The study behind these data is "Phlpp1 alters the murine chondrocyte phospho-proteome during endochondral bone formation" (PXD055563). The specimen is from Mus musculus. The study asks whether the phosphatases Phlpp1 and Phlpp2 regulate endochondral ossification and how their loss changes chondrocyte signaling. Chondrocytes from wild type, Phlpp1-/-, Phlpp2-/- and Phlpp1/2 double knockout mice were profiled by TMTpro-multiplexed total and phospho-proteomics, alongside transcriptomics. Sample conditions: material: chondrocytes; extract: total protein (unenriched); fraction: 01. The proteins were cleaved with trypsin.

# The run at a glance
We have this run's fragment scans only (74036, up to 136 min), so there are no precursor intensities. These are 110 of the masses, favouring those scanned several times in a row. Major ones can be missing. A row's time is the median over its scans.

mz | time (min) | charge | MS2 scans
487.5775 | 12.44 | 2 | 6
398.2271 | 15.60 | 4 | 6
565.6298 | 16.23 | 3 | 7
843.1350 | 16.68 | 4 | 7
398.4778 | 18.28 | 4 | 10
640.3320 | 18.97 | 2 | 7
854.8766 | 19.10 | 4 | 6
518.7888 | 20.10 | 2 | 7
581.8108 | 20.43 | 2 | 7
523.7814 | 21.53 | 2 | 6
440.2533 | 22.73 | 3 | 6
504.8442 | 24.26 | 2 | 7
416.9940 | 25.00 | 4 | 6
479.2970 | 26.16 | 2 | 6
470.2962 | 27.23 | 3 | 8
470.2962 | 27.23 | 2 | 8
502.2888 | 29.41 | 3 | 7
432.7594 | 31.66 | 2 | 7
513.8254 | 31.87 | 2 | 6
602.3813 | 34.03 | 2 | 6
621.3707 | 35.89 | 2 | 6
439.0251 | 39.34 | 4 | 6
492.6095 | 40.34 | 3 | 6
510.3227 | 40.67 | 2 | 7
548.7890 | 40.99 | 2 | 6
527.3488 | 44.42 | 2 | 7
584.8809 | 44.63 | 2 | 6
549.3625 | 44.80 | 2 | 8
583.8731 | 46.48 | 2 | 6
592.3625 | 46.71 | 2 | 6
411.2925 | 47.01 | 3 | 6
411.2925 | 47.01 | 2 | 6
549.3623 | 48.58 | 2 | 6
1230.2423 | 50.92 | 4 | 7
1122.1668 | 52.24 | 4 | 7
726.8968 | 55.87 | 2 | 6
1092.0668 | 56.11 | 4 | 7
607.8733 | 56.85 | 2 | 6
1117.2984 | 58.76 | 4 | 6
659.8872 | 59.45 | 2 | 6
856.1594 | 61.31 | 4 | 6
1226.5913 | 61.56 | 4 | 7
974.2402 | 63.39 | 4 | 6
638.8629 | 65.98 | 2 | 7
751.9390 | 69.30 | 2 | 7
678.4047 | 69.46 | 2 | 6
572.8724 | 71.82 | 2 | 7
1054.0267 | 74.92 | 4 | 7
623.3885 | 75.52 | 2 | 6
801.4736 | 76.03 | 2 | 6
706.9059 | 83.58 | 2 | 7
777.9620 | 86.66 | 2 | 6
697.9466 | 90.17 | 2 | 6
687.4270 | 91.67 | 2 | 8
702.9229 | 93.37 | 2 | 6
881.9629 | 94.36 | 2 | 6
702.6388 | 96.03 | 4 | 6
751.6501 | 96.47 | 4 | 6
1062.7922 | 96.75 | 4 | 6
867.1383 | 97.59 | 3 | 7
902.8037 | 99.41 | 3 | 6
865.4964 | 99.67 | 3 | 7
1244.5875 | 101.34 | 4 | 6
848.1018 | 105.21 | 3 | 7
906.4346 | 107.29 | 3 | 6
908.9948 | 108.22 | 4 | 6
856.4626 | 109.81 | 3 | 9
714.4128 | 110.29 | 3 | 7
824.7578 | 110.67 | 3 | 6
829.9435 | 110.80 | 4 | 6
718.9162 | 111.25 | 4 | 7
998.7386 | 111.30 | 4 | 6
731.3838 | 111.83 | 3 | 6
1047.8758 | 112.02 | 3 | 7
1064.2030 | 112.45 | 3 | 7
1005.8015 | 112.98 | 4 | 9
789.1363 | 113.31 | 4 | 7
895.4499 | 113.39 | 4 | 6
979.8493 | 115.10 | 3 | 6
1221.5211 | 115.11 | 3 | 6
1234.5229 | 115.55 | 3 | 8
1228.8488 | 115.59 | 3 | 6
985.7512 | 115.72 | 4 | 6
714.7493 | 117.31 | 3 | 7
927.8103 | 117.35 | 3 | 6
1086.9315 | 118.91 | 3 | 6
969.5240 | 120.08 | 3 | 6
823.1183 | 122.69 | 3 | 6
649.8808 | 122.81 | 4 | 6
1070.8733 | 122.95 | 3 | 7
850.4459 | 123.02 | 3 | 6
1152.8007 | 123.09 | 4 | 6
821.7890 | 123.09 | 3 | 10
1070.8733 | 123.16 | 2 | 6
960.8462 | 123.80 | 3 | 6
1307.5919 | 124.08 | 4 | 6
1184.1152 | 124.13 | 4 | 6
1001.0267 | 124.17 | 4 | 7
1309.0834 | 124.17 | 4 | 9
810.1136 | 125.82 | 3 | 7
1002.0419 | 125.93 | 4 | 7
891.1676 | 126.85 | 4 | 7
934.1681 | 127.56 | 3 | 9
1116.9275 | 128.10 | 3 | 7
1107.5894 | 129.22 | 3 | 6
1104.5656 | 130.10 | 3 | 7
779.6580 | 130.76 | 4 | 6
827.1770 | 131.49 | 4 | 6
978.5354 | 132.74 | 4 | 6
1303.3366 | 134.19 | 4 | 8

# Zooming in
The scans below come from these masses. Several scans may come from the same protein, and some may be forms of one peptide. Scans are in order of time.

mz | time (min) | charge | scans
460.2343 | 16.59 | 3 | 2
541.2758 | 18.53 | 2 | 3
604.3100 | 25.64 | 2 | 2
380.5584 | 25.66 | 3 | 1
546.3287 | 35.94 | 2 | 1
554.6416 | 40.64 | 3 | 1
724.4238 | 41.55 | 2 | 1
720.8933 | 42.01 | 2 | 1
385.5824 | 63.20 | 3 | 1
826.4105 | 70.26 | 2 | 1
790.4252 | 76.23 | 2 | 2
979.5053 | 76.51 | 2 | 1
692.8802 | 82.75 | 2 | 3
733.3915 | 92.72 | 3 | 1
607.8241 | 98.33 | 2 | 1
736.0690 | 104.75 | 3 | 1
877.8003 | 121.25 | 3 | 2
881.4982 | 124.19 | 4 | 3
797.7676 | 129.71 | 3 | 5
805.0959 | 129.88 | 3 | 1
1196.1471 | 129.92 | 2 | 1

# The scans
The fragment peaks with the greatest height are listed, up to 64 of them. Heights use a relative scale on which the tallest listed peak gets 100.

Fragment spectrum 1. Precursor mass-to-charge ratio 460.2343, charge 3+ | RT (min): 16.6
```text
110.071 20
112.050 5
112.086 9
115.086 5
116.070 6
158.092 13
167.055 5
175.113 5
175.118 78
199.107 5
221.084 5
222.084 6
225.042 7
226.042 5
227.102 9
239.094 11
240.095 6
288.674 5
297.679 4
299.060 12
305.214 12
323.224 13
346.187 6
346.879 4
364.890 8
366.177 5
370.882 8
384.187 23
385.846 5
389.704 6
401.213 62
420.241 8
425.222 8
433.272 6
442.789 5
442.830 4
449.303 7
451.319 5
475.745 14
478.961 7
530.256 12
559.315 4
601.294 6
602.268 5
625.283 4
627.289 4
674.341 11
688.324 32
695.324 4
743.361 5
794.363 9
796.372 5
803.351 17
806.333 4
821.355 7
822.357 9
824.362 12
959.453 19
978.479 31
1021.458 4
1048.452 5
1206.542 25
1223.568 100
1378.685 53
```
Peptide matches:
1) (tmtpro)-DRDSAEPER (prob. 0.99)
Source protein: Paired amphipathic helix protein Sin3b (Sin3b, Q62141)
Ion assignments: 112.086 is imm(R-NH3); 158.092 is y1-NH3; 175.118 is y1; 199.107 is internal EP-CO; 227.102 is internal EP; 288.674 is b2++; 305.214 is tag ion; 346.187 is b3++; 384.187 is y3-NH3; 389.704 is b4++; 401.213 is y3; 420.241 is b1; 425.222 is b5++; 530.256 is y4; 559.315 is b2-NH3; 601.294 is y5; 674.341 is b3-NH3; 688.324 is y6; 803.351 is y7; 959.453 is y8; 978.479 is b6; 1378.685 is parent

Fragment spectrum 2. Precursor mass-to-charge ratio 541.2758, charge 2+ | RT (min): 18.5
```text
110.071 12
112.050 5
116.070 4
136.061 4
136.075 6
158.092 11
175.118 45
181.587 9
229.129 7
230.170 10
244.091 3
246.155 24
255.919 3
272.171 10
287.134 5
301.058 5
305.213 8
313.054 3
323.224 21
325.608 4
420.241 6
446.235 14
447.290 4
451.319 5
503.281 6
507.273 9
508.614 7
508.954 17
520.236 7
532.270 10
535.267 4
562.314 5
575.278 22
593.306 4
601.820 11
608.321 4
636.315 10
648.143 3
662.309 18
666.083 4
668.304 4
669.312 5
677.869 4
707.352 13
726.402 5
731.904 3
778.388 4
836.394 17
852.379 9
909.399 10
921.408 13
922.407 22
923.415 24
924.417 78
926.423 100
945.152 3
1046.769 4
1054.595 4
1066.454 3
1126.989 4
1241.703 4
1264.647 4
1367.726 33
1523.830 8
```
Peptide matches:
1) (tmtpro)-DSEAAER (prob. 0.90)
Source protein: Polyamine-modulated factor 1 (Pmf1, Q9CPV5)
Ion assignments: 158.092 is y1-NH3; 175.118 is y1; 287.134 is y2-NH3; 305.213 is tag ion; 420.241 is b1; 446.235 is y4; 507.273 is b2; 532.270 is parent-H2O++; 575.278 is y5; 608.321 is a3; 636.315 is b3; 662.309 is y6; 707.352 is b4; 778.388 is b5

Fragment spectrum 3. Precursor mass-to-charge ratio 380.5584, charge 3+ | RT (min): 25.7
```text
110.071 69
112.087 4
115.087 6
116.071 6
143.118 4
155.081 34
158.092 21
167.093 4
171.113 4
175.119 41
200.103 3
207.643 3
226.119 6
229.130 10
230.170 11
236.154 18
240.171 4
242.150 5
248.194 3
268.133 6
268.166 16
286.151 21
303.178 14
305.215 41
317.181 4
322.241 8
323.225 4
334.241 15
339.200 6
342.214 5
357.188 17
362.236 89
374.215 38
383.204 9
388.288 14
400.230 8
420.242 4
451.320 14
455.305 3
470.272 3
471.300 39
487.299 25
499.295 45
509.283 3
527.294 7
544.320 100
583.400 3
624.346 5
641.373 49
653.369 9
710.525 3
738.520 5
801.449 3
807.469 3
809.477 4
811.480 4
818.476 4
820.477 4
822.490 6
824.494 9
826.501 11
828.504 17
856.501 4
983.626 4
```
Peptide matches:
1) (tmtpro)-GHPGLAGAR (prob. 0.99)
Source protein: Collagen alpha-2(I) chain (Col1a2, Q01149)
Ion assignments: 110.071 is imm(H); 112.087 is imm(R-NH3); 143.118 is internal GL-CO; 155.081 is internal PG; 158.092 is y1-NH3; 171.113 is internal GL; 175.119 is y1; 200.103 is internal AGA; 229.130 is y2-NH3; 242.150 is internal GLA; 268.166 is internal PGL; 286.151 is y3-NH3; 303.178 is y3; 305.215 is tag ion; 334.241 is a1; 339.200 is internal PGLA; 357.188 is y4-NH3; 362.236 is b1; 374.215 is y4; 470.272 is y5-NH3; 471.300 is a2; 487.299 is y5; 499.295 is b2; 527.294 is y6-NH3; 544.320 is y6; 624.346 is y7-NH3; 641.373 is y7; 653.369 is b4

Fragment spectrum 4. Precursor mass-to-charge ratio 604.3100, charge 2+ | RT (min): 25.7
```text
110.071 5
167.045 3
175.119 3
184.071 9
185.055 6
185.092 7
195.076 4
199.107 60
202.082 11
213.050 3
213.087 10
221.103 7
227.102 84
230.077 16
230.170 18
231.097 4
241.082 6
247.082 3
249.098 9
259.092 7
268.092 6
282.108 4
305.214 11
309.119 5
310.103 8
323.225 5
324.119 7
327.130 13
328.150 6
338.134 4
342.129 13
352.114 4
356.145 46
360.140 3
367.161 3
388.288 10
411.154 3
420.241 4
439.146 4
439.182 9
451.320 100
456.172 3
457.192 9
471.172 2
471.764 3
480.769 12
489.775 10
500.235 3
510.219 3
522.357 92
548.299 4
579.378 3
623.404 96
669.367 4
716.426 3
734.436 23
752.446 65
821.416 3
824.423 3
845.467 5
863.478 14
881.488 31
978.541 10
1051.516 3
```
Peptide matches:
1) NDPEETAK(tmtpro) (prob. 0.99)
Source protein: Major vault protein (Mvp, Q9EQK5)
Ion assignments: 185.092 is internal DP-CO; 199.107 is internal PE-CO; 202.082 is a2; 213.050 is b2-NH3; 213.087 is internal DP; 227.102 is internal PE; 230.077 is b2; 231.097 is internal ET; 241.082 is internal EE-H2O; 259.092 is internal EE; 305.214 is tag ion; 309.119 is b3-H2O; 310.103 is b3-NH3; 324.119 is internal DPE-H2O; 327.130 is b3; 338.134 is internal PEE-H2O; 342.129 is internal DPE; 356.145 is internal PEE; 360.140 is internal EET; 439.146 is b4-NH3; 451.320 is y1; 456.172 is b4; 457.192 is internal PEET; 471.172 is internal DPEE; 480.769 is y6-H2O++; 489.775 is y6++; 522.357 is y2; 623.404 is y3; 734.436 is y4-H2O; 752.446 is y4; 863.478 is y5-H2O; 881.488 is y5; 978.541 is y6

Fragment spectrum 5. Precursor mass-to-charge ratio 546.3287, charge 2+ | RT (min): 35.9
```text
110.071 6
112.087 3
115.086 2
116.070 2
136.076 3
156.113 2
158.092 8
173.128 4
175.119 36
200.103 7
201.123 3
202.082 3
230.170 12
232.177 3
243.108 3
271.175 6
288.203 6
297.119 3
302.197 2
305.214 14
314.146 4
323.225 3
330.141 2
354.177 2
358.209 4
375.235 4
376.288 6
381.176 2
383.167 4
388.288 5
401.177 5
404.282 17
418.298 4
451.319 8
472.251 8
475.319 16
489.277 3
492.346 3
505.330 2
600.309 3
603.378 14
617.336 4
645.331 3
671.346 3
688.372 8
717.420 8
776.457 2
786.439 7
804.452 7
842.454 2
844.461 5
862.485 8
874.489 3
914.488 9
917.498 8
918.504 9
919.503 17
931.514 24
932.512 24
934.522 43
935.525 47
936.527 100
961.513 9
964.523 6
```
Peptide matches:
1) (tmtpro)-VAQNSIR (prob. 0.99)
Source protein: Iron-sulfur clusters transporter ABCB7, mitochondrial (Abcb7, Q61102)
Ion assignments: 112.087 is imm(R-NH3); 158.092 is y1-NH3; 175.119 is y1; 271.175 is y2-NH3; 288.203 is y2; 305.214 is tag ion; 314.146 is internal AQN; 330.141 is internal QNS; 358.209 is y3-NH3; 375.235 is y3; 376.288 is a1; 401.177 is internal AQNS; 404.282 is b1; 472.251 is y4-NH3; 475.319 is b2; 489.277 is y4; 600.309 is y5-NH3; 603.378 is b3; 617.336 is y5; 671.346 is y6-NH3; 688.372 is y6; 717.420 is b4; 776.457 is a5; 786.439 is b5-H2O; 804.452 is b5

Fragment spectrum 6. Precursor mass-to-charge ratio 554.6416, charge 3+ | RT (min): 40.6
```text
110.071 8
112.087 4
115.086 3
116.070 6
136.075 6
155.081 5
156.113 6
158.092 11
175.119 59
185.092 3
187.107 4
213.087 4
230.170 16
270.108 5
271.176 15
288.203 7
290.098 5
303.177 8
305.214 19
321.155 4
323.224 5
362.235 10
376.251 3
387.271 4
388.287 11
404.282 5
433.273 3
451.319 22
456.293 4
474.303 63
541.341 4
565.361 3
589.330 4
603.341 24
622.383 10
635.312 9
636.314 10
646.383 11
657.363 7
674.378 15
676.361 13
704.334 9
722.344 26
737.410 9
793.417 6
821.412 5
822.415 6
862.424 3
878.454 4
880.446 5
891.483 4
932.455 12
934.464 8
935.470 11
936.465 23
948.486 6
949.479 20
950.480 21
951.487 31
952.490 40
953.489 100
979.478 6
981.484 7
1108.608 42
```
Peptide matches:
1) (tmtpro)-GPSGAPGPDGNK(tmtpro) (prob. 0.90)
Source protein: Collagen alpha-2(I) chain (Col1a2, Q01149)
Ion assignments: 305.214 is tag ion; 362.235 is b1; 451.319 is y1; 565.361 is y2; 603.341 is b4; 622.383 is y3; 646.383 is a5; 674.378 is b5; 737.410 is y4; 891.483 is y6
Further peaks fit a co-eluting peptide: (tmtpro)-ESDSVLR, charge 2, m/z 555.31; its peaks: 175.119 is y1; 288.203 is y2; 387.271 is y3; 474.303 is y4; 589.330 is y5; 636.314 is b3; 676.361 is y6; 822.415 is b5

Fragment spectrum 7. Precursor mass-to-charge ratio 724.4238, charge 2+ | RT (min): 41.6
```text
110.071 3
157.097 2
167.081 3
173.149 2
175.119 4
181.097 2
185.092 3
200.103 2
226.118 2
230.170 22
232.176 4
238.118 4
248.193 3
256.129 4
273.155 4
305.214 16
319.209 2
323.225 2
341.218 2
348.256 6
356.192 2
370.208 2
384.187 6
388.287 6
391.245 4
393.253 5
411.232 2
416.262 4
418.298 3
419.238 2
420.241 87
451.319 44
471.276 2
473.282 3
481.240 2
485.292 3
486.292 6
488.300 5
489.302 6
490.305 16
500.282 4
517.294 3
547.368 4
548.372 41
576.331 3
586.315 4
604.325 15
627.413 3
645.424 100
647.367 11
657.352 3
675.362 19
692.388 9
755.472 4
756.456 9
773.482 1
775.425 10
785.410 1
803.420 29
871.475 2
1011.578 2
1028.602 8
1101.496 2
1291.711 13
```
Peptide matches:
1) (tmtpro)-DPSAQPPK(tmtpro) (prob. 0.99)
Source protein: Zinc finger CCCH domain-containing protein 18 (Zc3h18, Q0P678)
Ion assignments: 157.097 is internal PS-CO; 167.081 is internal PS-H2O; 185.092 is internal PS; 200.103 is internal AQ; 226.118 is internal QP; 238.118 is internal PSA-H2O; 256.129 is internal PSA; 305.214 is tag ion; 384.187 is internal PSAQ; 420.241 is b1; 451.319 is y1; 481.240 is internal PSAQP; 489.302 is a2; 517.294 is b2; 548.372 is y2; 576.331 is a3; 586.315 is b3-H2O; 604.325 is b3; 627.413 is y3-H2O; 645.424 is y3; 647.367 is a4; 657.352 is b4-H2O; 675.362 is b4; 755.472 is y4-H2O; 756.456 is y4-NH3; 773.482 is y4; 775.425 is a5; 785.410 is b5-H2O; 803.420 is b5; 1011.578 is y7-NH3; 1028.602 is y7

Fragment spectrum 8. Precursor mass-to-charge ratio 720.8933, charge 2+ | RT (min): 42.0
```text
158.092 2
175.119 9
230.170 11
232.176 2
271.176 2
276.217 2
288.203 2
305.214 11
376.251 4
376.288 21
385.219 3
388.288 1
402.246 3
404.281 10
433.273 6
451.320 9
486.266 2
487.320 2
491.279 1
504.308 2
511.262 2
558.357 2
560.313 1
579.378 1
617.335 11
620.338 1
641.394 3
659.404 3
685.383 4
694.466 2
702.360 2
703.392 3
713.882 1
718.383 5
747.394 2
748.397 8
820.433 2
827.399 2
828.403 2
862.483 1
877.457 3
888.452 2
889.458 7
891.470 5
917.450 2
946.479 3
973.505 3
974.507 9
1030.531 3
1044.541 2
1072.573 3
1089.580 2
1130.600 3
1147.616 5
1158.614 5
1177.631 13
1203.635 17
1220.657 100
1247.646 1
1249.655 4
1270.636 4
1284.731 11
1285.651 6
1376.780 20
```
Peptide matches:
1) (tmtpro)-VM(ox)ATTGGTNLR (prob. 0.99)
Source protein: Probable ATP-dependent RNA helicase DDX6 (Ddx6, P54823)
Ion assignments: 158.092 is y1-NH3; 175.119 is y1; 271.176 is y2-NH3; 288.203 is y2; 305.214 is tag ion; 376.288 is a1; 385.219 is y3-NH3; 402.246 is y3; 404.281 is b1; 486.266 is y4-NH3; 487.320 is b2-CH4SO; 558.357 is b3-CH4SO; 560.313 is y5; 617.335 is y6; 659.404 is b4-CH4SO; 718.383 is y7; 973.505 is y10-CH4SO; 1089.580 is b9-CH4SO

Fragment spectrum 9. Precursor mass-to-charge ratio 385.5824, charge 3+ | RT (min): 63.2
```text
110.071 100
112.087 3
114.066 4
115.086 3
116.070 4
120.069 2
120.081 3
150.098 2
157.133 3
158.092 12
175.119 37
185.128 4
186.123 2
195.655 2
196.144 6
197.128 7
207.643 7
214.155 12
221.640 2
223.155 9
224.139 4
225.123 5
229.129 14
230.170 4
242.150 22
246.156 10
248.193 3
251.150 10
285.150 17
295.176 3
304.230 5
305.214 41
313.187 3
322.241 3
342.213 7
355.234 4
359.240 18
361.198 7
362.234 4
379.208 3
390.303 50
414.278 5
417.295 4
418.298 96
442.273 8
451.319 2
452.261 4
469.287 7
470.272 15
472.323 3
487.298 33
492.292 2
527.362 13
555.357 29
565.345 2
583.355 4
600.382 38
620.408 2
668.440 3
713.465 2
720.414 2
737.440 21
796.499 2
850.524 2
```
Peptide matches:
1) (tmtpro)-IHLQIAR (prob. 0.45)
2) (tmtpro)-LHIQLAR (prob. 0.45)
Source protein: Dcakd protein (Dcakd, Q6PDP7)
Ion assignments, assuming the first: 110.071 is imm(H); 112.087 is imm(R-NH3); 157.133 is internal IA-CO; 158.092 is y1-NH3; 175.119 is y1; 185.128 is internal IA; 214.155 is internal LQ-CO; 223.155 is internal HL-CO; 229.129 is y2-NH3; 242.150 is internal LQ; 246.156 is y2; 251.150 is internal HL; 305.214 is tag ion; 313.187 is internal QIA; 342.213 is y3-NH3; 355.234 is internal LQI; 359.240 is y3; 379.208 is internal HLQ; 390.303 is a1; 418.298 is b1; 469.287 is y4-H2O; 470.272 is y4-NH3; 487.298 is y4; 492.292 is internal HLQI; 527.362 is a2; 555.357 is b2; 583.355 is y5-NH3; 600.382 is y5; 668.440 is b3; 720.414 is y6-NH3; 737.440 is y6; 796.499 is b4

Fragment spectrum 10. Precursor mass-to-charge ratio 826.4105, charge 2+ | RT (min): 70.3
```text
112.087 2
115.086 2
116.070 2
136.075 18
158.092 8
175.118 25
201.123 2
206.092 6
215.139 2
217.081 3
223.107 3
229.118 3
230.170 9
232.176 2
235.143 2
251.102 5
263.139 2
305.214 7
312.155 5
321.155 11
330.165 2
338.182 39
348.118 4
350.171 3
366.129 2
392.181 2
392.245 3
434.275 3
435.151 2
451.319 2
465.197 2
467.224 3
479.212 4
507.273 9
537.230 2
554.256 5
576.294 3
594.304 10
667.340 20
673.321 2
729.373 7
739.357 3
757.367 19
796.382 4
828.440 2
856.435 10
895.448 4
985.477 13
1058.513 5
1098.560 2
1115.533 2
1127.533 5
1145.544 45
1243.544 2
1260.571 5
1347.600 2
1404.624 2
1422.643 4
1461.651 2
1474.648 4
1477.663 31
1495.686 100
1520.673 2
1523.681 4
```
Peptide matches:
1) (tmtpro)-SDSYVELSEYR (prob. 0.99)
Source protein: Nuclear cap-binding protein subunit 2 (Ncbp2, Q9CQ49)
Ion assignments: 112.087 is imm(R-NH3); 136.075 is imm(Y); 158.092 is y1-NH3; 175.118 is y1; 201.123 is internal LS; 217.081 is internal SE; 223.107 is internal SY-CO; 229.118 is internal VE; 235.143 is internal YV-CO; 251.102 is internal SY; 263.139 is internal YV; 305.214 is tag ion; 312.155 is internal ELS-H2O; 321.155 is y2-NH3; 330.165 is internal ELS; 338.182 is y2; 348.118 is internal DSY-H2O; 350.171 is internal SYV; 366.129 is internal DSY; 392.181 is internal YVE; 392.245 is b1; 465.197 is internal DSYV; 467.224 is y3; 479.212 is internal SYVE; 507.273 is b2; 537.230 is y4-NH3; 554.256 is y4; 576.294 is b3-H2O; 594.304 is b3; 667.340 is y5; 729.373 is a4; 739.357 is b4-H2O; 757.367 is b4; 796.382 is y6; 828.440 is a5; 856.435 is b5; 895.448 is y7; 985.477 is b6; 1058.513 is y8; 1098.560 is b7; 1127.533 is y9-H2O; 1145.544 is y9; 1243.544 is y10-NH3; 1260.571 is y10

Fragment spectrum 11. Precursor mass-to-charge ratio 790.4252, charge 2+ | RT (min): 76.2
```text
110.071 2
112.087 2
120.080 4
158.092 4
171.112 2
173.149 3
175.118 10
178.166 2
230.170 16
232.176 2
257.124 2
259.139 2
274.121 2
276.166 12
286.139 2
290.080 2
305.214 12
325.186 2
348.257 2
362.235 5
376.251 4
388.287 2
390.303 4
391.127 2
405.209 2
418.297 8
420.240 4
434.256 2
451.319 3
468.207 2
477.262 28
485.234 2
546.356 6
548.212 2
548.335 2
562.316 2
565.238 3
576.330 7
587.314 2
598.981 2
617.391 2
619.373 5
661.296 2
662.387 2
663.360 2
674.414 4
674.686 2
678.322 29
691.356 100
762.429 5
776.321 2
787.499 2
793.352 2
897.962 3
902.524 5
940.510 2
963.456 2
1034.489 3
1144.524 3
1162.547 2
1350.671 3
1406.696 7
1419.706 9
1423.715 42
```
Peptide matches:
1) (tmtpro)-LQAGIDLC(cam)ETR (prob. 0.99)
Source protein: Isoaspartyl peptidase/L-asparaginase (Asrgl1, Q8C0M9)
Ion assignments: 112.087 is imm(R-NH3); 158.092 is y1-NH3; 175.118 is y1; 257.124 is internal QAG; 259.139 is y2-NH3; 276.166 is y2; 286.139 is internal GID; 305.214 is tag ion; 390.303 is a1; 391.127 is internal C(cam)ET; 405.209 is y3; 418.297 is b1; 546.356 is b2; 548.212 is y4-NH3; 565.238 is y4; 617.391 is b3; 661.296 is y5-NH3; 674.414 is b4; 678.322 is y5; 776.321 is y6-NH3; 787.499 is b5; 793.352 is y6; 902.524 is b6; 963.456 is y8; 1034.489 is y9; 1162.547 is y10

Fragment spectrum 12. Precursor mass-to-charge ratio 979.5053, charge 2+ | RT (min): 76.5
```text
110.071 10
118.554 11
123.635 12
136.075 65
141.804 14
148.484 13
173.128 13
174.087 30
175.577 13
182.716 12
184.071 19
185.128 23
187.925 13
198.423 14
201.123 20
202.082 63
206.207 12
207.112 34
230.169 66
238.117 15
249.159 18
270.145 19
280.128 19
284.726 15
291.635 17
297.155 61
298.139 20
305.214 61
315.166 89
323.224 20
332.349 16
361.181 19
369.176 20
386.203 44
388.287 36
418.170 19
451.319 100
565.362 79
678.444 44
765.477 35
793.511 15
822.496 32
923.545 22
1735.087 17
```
Peptide matches:
1) NSIAYLDEETGSLNK(tmtpro) (prob. 0.99)
Source protein: Collagen alpha-2(I) chain (Col1a2, Q01149)
Ion assignments: 136.075 is imm(Y); 173.128 is internal SI-CO; 174.087 is a2; 184.071 is b2-H2O; 185.128 is internal IA; 201.123 is internal SI; 202.082 is b2; 297.155 is b3-H2O; 298.139 is b3-NH3; 305.214 is tag ion; 315.166 is b3; 369.176 is b4-NH3; 386.203 is b4; 451.319 is y1; 565.362 is y2; 678.444 is y3; 765.477 is y4; 822.496 is y5; 923.545 is y6

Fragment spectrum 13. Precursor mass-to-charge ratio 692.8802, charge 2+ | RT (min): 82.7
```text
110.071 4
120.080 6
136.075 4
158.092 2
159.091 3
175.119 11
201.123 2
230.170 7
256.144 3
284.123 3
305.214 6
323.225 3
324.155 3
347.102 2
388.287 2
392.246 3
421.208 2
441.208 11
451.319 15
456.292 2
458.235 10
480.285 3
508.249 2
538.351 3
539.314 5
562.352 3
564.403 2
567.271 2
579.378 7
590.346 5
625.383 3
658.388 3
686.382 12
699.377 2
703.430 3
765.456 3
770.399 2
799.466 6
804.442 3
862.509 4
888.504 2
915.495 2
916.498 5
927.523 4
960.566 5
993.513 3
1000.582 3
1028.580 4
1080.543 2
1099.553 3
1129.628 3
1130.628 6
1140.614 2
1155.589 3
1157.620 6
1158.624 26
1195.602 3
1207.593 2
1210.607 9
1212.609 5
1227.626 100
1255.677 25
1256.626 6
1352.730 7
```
Peptide matches:
1) (tmtpro)-SFFLQPGER (prob. 0.99)
Source protein: Major vault protein (Mvp, Q9EQK5)
Ion assignments: 120.080 is imm(F); 158.092 is y1-NH3; 175.119 is y1; 305.214 is tag ion; 392.246 is b1; 441.208 is y4-NH3; 458.235 is y4; 539.314 is b2; 658.388 is a3; 686.382 is b3; 699.377 is y6; 799.466 is b4; 927.523 is b5; 993.513 is y8
Further peaks fit a co-eluting peptide: (tmtpro)-GGRPNEIEPPPPEMPPWQK(tmtpro), charge 4, m/z 691.87; its peaks: 451.319 is y1; 579.378 is y2; 765.456 is y3; 862.509 is y4; 915.495 is b6; 1028.580 is b7; 1157.620 is b8

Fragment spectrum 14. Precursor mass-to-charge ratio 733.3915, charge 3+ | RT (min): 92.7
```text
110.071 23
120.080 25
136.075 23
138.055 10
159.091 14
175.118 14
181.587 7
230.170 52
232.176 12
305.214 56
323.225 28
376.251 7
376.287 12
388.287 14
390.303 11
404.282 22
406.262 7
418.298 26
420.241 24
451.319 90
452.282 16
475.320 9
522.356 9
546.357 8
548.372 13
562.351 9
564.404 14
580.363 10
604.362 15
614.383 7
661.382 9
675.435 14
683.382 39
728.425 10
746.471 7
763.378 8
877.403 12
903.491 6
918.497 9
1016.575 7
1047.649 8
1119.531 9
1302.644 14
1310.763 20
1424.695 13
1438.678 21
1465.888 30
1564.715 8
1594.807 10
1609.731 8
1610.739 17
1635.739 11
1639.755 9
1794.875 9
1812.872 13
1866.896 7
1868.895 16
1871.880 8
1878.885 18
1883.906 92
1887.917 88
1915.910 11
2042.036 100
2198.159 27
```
Peptide matches:
1) (tmtpro)-VAEGIFETEAPGGYK(tmtpro) plus a sodium ion in place of a proton (+21.982 Da), site not determined (prob. 0.90)
Source protein: Glyoxalase domain-containing protein 4 (Glod4, Q9CPV4)
Ion assignments: 120.080 is imm(F); 136.075 is imm(Y); 305.214 is tag ion; 376.287 is a1; 404.282 is b1; 451.319 is y1; 475.320 is b2; 604.362 is b3; 614.383 is y2; 661.382 is b4; 728.425 is y4; 1302.644 is b9; 1424.695 is y10; 1594.807 is y12; 1794.875 is y14; 2198.159 is parent

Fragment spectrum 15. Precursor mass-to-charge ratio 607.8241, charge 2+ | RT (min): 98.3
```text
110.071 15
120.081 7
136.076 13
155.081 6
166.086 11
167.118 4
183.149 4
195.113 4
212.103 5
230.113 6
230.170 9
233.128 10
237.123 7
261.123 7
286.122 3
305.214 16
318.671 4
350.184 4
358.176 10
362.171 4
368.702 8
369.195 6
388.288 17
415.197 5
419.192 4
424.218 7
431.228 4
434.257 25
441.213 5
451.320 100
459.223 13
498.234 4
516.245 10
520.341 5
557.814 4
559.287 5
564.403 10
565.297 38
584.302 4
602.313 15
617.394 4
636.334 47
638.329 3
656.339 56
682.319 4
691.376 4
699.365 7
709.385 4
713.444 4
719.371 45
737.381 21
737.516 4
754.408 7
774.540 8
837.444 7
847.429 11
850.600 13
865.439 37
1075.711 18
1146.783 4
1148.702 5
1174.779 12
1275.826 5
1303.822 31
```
Peptide matches:
1) (tmtpro)-EMATQLAF (prob. 0.99)
Source protein: Collagen alpha-2(I) chain (Col1a2, Q01149)
Ion assignments: 120.081 is imm(F); 166.086 is y1; 237.123 is y2; 305.214 is tag ion; 434.257 is b1; 565.297 is b2; 636.334 is b3; 709.385 is a4; 719.371 is b4-H2O; 737.381 is b4; 837.444 is a5; 847.429 is b5-H2O; 865.439 is b5

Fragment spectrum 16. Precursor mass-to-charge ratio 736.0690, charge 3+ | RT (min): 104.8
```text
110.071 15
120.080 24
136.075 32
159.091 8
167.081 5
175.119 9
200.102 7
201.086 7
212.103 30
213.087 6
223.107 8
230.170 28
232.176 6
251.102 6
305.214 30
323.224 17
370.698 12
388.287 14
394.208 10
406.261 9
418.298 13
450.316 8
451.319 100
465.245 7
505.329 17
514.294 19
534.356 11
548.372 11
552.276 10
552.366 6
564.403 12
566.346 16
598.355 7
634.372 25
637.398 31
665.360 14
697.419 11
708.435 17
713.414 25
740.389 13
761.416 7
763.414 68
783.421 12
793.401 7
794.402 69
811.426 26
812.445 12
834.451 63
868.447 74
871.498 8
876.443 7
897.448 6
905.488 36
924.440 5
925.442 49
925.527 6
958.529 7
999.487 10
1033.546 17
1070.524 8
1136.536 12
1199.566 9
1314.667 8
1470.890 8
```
Peptide matches:
1) (tmtpro)-TVEEAAQLALDYM(ox)K(tmtpro) (prob. 0.99)
Source protein: Isoaspartyl peptidase/L-asparaginase (Asrgl1, Q8C0M9)
Ion assignments: 136.075 is imm(Y); 305.214 is tag ion; 406.261 is b1; 451.319 is y1; 505.329 is b2; 534.356 is y2-CH4SO; 598.355 is y2; 634.372 is b3; 697.419 is y3-CH4SO; 761.416 is y3; 763.414 is b4; 812.445 is y4-CH4SO; 834.451 is b5; 876.443 is y4; 905.488 is b6; 925.527 is y5-CH4SO; 1033.546 is b7
Further peaks fit a co-eluting peptide: (tmtpro)-C(cam)SIEMPNISYAWK(tmtpro), charge 3, m/z 736.39; its peaks: 552.276 is b2; 637.398 is y2; 665.360 is b3; 708.435 is y3; 794.402 is b4; 871.498 is y4; 925.442 is b5; 958.529 is y5; 1136.536 is b7

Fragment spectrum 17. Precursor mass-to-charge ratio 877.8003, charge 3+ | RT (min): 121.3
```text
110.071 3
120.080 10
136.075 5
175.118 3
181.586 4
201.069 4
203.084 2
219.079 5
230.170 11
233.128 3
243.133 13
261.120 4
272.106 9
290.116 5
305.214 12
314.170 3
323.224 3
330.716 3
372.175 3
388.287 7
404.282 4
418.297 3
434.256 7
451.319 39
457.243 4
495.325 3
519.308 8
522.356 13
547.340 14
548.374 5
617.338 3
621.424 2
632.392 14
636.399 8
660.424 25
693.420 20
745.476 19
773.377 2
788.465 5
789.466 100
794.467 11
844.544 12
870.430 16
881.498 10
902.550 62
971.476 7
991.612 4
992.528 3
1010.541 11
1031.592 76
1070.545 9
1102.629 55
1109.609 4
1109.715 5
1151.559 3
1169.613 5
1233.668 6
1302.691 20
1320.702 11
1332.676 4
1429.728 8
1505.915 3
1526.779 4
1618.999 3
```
Peptide matches:
1) (tmtpro)-ELLELEAMSMAVESTGNAK(tmtpro) (prob. 0.99)
Source protein: Major vault protein (Mvp, Q9EQK5)
Ion assignments: 201.069 is internal MS-H2O; 203.084 is internal AM; 219.079 is internal MS; 243.133 is internal LE; 272.106 is internal AMS-H2O; 290.116 is internal AMS; 305.214 is tag ion; 314.170 is internal LEA; 372.175 is internal ELE; 434.256 is b1; 451.319 is y1; 522.356 is y2; 547.340 is b2; 636.399 is y3; 660.424 is b3; 693.420 is y4; 789.466 is b4; 794.467 is y5; 881.498 is y6; 902.550 is b5; 992.528 is y7-H2O; 1010.541 is y7; 1031.592 is b6; 1102.629 is b7; 1109.609 is y8; 1233.668 is b8; 1302.691 is b9-H2O; 1320.702 is b9
Further peaks fit a co-eluting peptide: (tmtpro)-VDLLVFNPPYVVTPPEEVGSR, charge 3, m/z 877.82; its peaks: 175.118 is y1; 519.308 is b2; 632.392 is b3; 745.476 is b4; 773.377 is y7; 844.544 is b5; 870.430 is y8; 971.476 is y9; 991.612 is b6; 1070.545 is y10; 1169.613 is y11; 1332.676 is y12; 1429.728 is y13; 1526.779 is y14

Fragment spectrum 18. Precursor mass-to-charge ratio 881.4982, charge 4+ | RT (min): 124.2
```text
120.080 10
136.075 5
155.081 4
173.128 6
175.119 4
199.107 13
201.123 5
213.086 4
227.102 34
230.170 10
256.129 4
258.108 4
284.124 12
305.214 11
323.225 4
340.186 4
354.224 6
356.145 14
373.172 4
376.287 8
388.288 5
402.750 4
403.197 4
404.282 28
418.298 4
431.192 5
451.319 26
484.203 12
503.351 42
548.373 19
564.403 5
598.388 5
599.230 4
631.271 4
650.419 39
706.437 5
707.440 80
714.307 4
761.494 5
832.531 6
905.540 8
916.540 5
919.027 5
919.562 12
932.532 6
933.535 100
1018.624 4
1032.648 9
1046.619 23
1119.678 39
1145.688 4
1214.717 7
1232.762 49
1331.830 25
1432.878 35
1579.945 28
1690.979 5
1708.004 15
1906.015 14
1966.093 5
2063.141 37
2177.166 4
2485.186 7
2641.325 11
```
Peptide matches:
1) (tmtpro)-VVFGPELVSLDPEEQFTVLSLSAGRPK(tmtpro) (prob. 0.99)
Source protein: Major vault protein (Mvp, Q9EQK5)
Ion assignments: 120.080 is imm(F); 155.081 is internal GP; 173.128 is internal SL-CO; 199.107 is internal PE-CO; 201.123 is internal SL; 213.086 is internal DP; 227.102 is internal PE; 258.108 is internal EQ; 284.124 is internal GPE; 305.214 is tag ion; 340.186 is internal PEL; 356.145 is internal PEE; 376.287 is a1; 404.282 is b1; 431.192 is internal FGPE; 451.319 is y1; 484.203 is internal PEEQ; 503.351 is b2; 548.373 is y2; 631.271 is internal PEEQF; 650.419 is b3; 707.440 is b4; 761.494 is y4; 832.531 is y5; 905.540 is a6; 919.027 is y14++; 919.562 is y6; 933.535 is b6; 1018.624 is a7; 1032.648 is y7; 1046.619 is b7; 1119.678 is y8; 1145.688 is b8; 1214.717 is b9-H2O; 1232.762 is y9; 1331.830 is y10; 1432.878 is y11; 1579.945 is y12; 1690.979 is y13-NH3; 1708.004 is y13; 1966.093 is y15; 2063.141 is y16

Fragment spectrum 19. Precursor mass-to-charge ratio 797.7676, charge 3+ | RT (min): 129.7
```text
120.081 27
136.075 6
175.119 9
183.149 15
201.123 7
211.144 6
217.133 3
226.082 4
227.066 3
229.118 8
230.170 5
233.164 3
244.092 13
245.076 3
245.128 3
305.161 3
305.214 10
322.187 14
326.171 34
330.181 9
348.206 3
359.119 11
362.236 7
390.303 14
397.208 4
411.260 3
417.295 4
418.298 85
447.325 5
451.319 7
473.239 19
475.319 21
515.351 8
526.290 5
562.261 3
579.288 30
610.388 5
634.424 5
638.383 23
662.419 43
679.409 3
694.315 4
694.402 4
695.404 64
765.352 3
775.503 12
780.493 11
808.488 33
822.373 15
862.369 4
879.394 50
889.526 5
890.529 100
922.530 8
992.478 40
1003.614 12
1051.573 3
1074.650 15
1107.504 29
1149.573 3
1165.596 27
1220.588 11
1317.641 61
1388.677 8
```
Peptide matches:
1) (tmtpro)-LPFLDIAPLDIGGADQEFR (prob. 0.99)
Source protein: Collagen alpha-2(I) chain (Col1a2, Q01149)
Ion assignments: 120.081 is imm(F); 175.119 is y1; 183.149 is internal PL-CO; 201.123 is internal LD-CO; 211.144 is internal PL; 217.133 is internal PF-CO; 229.118 is internal LD; 244.092 is internal DQ; 245.128 is internal PF; 305.161 is y2-NH3; 305.214 is tag ion; 322.187 is y2; 326.171 is internal PLD; 390.303 is a1; 397.208 is internal DIAP; 418.298 is b1; 473.239 is internal PFLD; 515.351 is b2; 562.261 is y4-NH3; 579.288 is y4; 634.424 is a3; 662.419 is b3; 694.315 is y5; 765.352 is y6; 775.503 is b4; 822.373 is y7; 862.369 is y8-NH3; 879.394 is y8; 890.529 is b5; 992.478 is y9; 1003.614 is b6; 1074.650 is b7; 1107.504 is y10; 1220.588 is y11; 1317.641 is y12; 1388.677 is y13

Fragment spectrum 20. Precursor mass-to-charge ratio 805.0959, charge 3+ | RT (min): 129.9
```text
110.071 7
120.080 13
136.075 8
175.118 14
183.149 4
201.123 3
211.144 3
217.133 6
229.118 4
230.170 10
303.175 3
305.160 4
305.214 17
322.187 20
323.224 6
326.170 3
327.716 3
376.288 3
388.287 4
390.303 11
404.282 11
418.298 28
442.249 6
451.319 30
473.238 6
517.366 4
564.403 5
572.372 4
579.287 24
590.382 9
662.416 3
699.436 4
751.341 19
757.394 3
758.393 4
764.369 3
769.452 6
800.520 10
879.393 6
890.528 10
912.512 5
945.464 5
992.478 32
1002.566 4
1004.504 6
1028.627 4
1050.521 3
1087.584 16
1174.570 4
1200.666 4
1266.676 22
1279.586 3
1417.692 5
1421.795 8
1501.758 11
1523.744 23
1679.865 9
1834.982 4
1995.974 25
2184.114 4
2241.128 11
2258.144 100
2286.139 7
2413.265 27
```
Peptide matches:
1) (tmtpro)-LPFLDIAPLDIGGADQEFR and a sodium ion in place of a proton (+21.982 Da), position not fixed by the fragments (prob. 0.40)
2) another sequence or form (prob. 0.60)
Source protein: Collagen alpha-2(I) chain (Col1a2, Q01149), if the peptide is right
Ion assignments: 120.080 is imm(F); 175.118 is y1; 305.160 is y2-NH3; 305.214 is tag ion; 322.187 is y2; 326.170 is internal PLD; 390.303 is a1; 418.298 is b1; 579.287 is y4; 662.416 is b3; 879.393 is y8; 912.512 is b5; 992.478 is y9; 1421.795 is b10; 1501.758 is y14; 1834.982 is b15; 1995.974 is y18; 2413.265 is parent

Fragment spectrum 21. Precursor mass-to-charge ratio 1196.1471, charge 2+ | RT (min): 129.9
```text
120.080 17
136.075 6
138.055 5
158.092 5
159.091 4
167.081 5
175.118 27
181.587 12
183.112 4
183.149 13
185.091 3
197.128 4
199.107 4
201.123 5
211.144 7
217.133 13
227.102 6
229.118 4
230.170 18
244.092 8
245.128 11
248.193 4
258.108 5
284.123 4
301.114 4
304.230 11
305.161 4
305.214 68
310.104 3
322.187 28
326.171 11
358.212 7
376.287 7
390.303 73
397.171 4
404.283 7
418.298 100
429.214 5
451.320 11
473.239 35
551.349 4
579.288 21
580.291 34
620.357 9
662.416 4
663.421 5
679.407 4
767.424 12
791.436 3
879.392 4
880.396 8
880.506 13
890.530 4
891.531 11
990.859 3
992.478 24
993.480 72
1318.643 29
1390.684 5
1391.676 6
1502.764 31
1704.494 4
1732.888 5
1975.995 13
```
The same neutral mass as scan 19, at another charge and at about the same time. Recurring here: that scan's b1, b3, b5, y1, y2, y4, y8 and y9.
Peptide matches:
1) (tmtpro)-LPFLDIAPLDIGGADQEFR (prob. 0.90)
Source protein: Collagen alpha-2(I) chain (Col1a2, Q01149)
Ion assignments: 120.080 is imm(F); 158.092 is y1-NH3; 175.118 is y1; 244.092 is internal GAD; 301.114 is internal GGAD; 305.161 is y2-NH3; 305.214 is tag ion; 322.187 is y2; 326.171 is internal PLD; 358.212 is internal PFL; 390.303 is a1; 418.298 is b1; 473.239 is internal PFLD; 579.288 is y4; 662.416 is b3; 879.392 is y8; 890.530 is b5; 992.478 is y9

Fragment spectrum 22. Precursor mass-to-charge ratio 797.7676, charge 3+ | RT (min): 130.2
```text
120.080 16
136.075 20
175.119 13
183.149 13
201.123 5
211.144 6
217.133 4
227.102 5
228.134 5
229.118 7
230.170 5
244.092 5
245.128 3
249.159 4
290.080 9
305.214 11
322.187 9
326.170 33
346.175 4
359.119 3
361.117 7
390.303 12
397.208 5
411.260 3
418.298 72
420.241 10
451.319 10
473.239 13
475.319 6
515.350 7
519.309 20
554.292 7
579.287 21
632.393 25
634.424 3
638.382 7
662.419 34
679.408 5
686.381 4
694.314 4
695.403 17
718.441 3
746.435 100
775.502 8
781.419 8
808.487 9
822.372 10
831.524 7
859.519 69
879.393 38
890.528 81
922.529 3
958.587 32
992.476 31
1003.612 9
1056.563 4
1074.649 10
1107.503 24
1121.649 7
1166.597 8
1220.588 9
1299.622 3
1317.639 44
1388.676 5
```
The same precursor as scan 19. Recurring here: that scan's y5, y7, y8, y9, y10, y11, y12 and y13.
Peptide matches:
1) (tmtpro)-LPFLDIAPLDIGGADQEFR (prob. 0.99)
Source protein: Collagen alpha-2(I) chain (Col1a2, Q01149)
Ion assignments: 120.080 is imm(F); 175.119 is y1; 183.149 is internal PL-CO; 201.123 is internal LD-CO; 211.144 is internal PL; 217.133 is internal PF-CO; 228.134 is internal IGG; 229.118 is internal LD; 244.092 is internal DQ; 245.128 is internal PF; 305.214 is tag ion; 322.187 is y2; 326.170 is internal PLD; 390.303 is a1; 397.208 is internal DIAP; 418.298 is b1; 473.239 is internal PFLD; 515.350 is b2; 579.287 is y4; 634.424 is a3; 662.419 is b3; 694.314 is y5; 775.502 is b4; 822.372 is y7; 879.393 is y8; 890.528 is b5; 992.476 is y9; 1003.612 is b6; 1074.649 is b7; 1107.503 is y10; 1220.588 is y11; 1299.622 is y12-H2O; 1317.639 is y12; 1388.676 is y13

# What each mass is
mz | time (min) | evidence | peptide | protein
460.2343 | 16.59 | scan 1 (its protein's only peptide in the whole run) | (tmtpro)-DRDSAEPER | Sin3b (rests on one peptide)
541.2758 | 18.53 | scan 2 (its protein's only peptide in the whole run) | (tmtpro)-DSEAAER | Pmf1 (rests on one peptide)
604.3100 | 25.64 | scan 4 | NDPEETAK(tmtpro) | Mvp
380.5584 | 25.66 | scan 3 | (tmtpro)-GHPGLAGAR | Col1a2
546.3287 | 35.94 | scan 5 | (tmtpro)-VAQNSIR | Abcb7
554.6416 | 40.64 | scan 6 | (tmtpro)-GPSGAPGPDGNK(tmtpro) | Col1a2
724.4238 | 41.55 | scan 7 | (tmtpro)-DPSAQPPK(tmtpro) | Zc3h18
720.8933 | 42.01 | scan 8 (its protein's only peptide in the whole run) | (tmtpro)-VM(ox)ATTGGTNLR | Ddx6 (rests on one peptide)
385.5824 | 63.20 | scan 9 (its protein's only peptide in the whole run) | (tmtpro)-IHLQIAR (I or L uncertain) | Dcakd (rests on one peptide)
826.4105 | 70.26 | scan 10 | (tmtpro)-SDSYVELSEYR | Ncbp2
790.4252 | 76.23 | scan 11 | (tmtpro)-LQAGIDLC(cam)ETR | Asrgl1
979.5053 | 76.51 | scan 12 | NSIAYLDEETGSLNK(tmtpro) | Col1a2
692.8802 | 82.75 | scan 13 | (tmtpro)-SFFLQPGER | Mvp
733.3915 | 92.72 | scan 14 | (tmtpro)-VAEGIFETEAPGGYK(tmtpro) + a sodium ion in place of a proton (+21.982 Da) (site open) | Glod4
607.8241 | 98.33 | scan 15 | (tmtpro)-EMATQLAF | Col1a2
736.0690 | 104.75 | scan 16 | (tmtpro)-TVEEAAQLALDYM(ox)K(tmtpro) | Asrgl1
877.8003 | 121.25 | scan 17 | (tmtpro)-ELLELEAMSMAVESTGNAK(tmtpro) | Mvp
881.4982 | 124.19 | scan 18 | (tmtpro)-VVFGPELVSLDPEEQFTVLSLSAGRPK(tmtpro) | Mvp
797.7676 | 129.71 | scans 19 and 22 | (tmtpro)-LPFLDIAPLDIGGADQEFR | Col1a2
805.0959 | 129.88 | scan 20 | (tmtpro)-LPFLDIAPLDIGGADQEFR with a sodium ion in place of a proton (+21.982 Da) (unlocalised) (only a guess) | Col1a2, if the peptide is right
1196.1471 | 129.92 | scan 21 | (tmtpro)-LPFLDIAPLDIGGADQEFR | Col1a2

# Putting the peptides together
- Scans 3, 6, 12, 15, 19, 21 and 22: 5 peptides of Collagen alpha-2(I) chain (Col1a2, Q01149). These scans cover residues 517-525, 616-627, 1255-1262, 1280-1294 and 1345-1363 of its 1372 residues. Scan 20 may belong here too.
- Scans 4, 13, 17 and 18: 4 peptides of Major vault protein (Mvp, Q9EQK5). These scans cover residues 307-315, 480-506, 553-560 and 705-723 of its 861 residues.
- Scans 11 and 16: 2 peptides of Isoaspartyl peptidase/L-asparaginase (Asrgl1, Q8C0M9). These scans cover residues 260-273 and 310-320 of its 326 residues.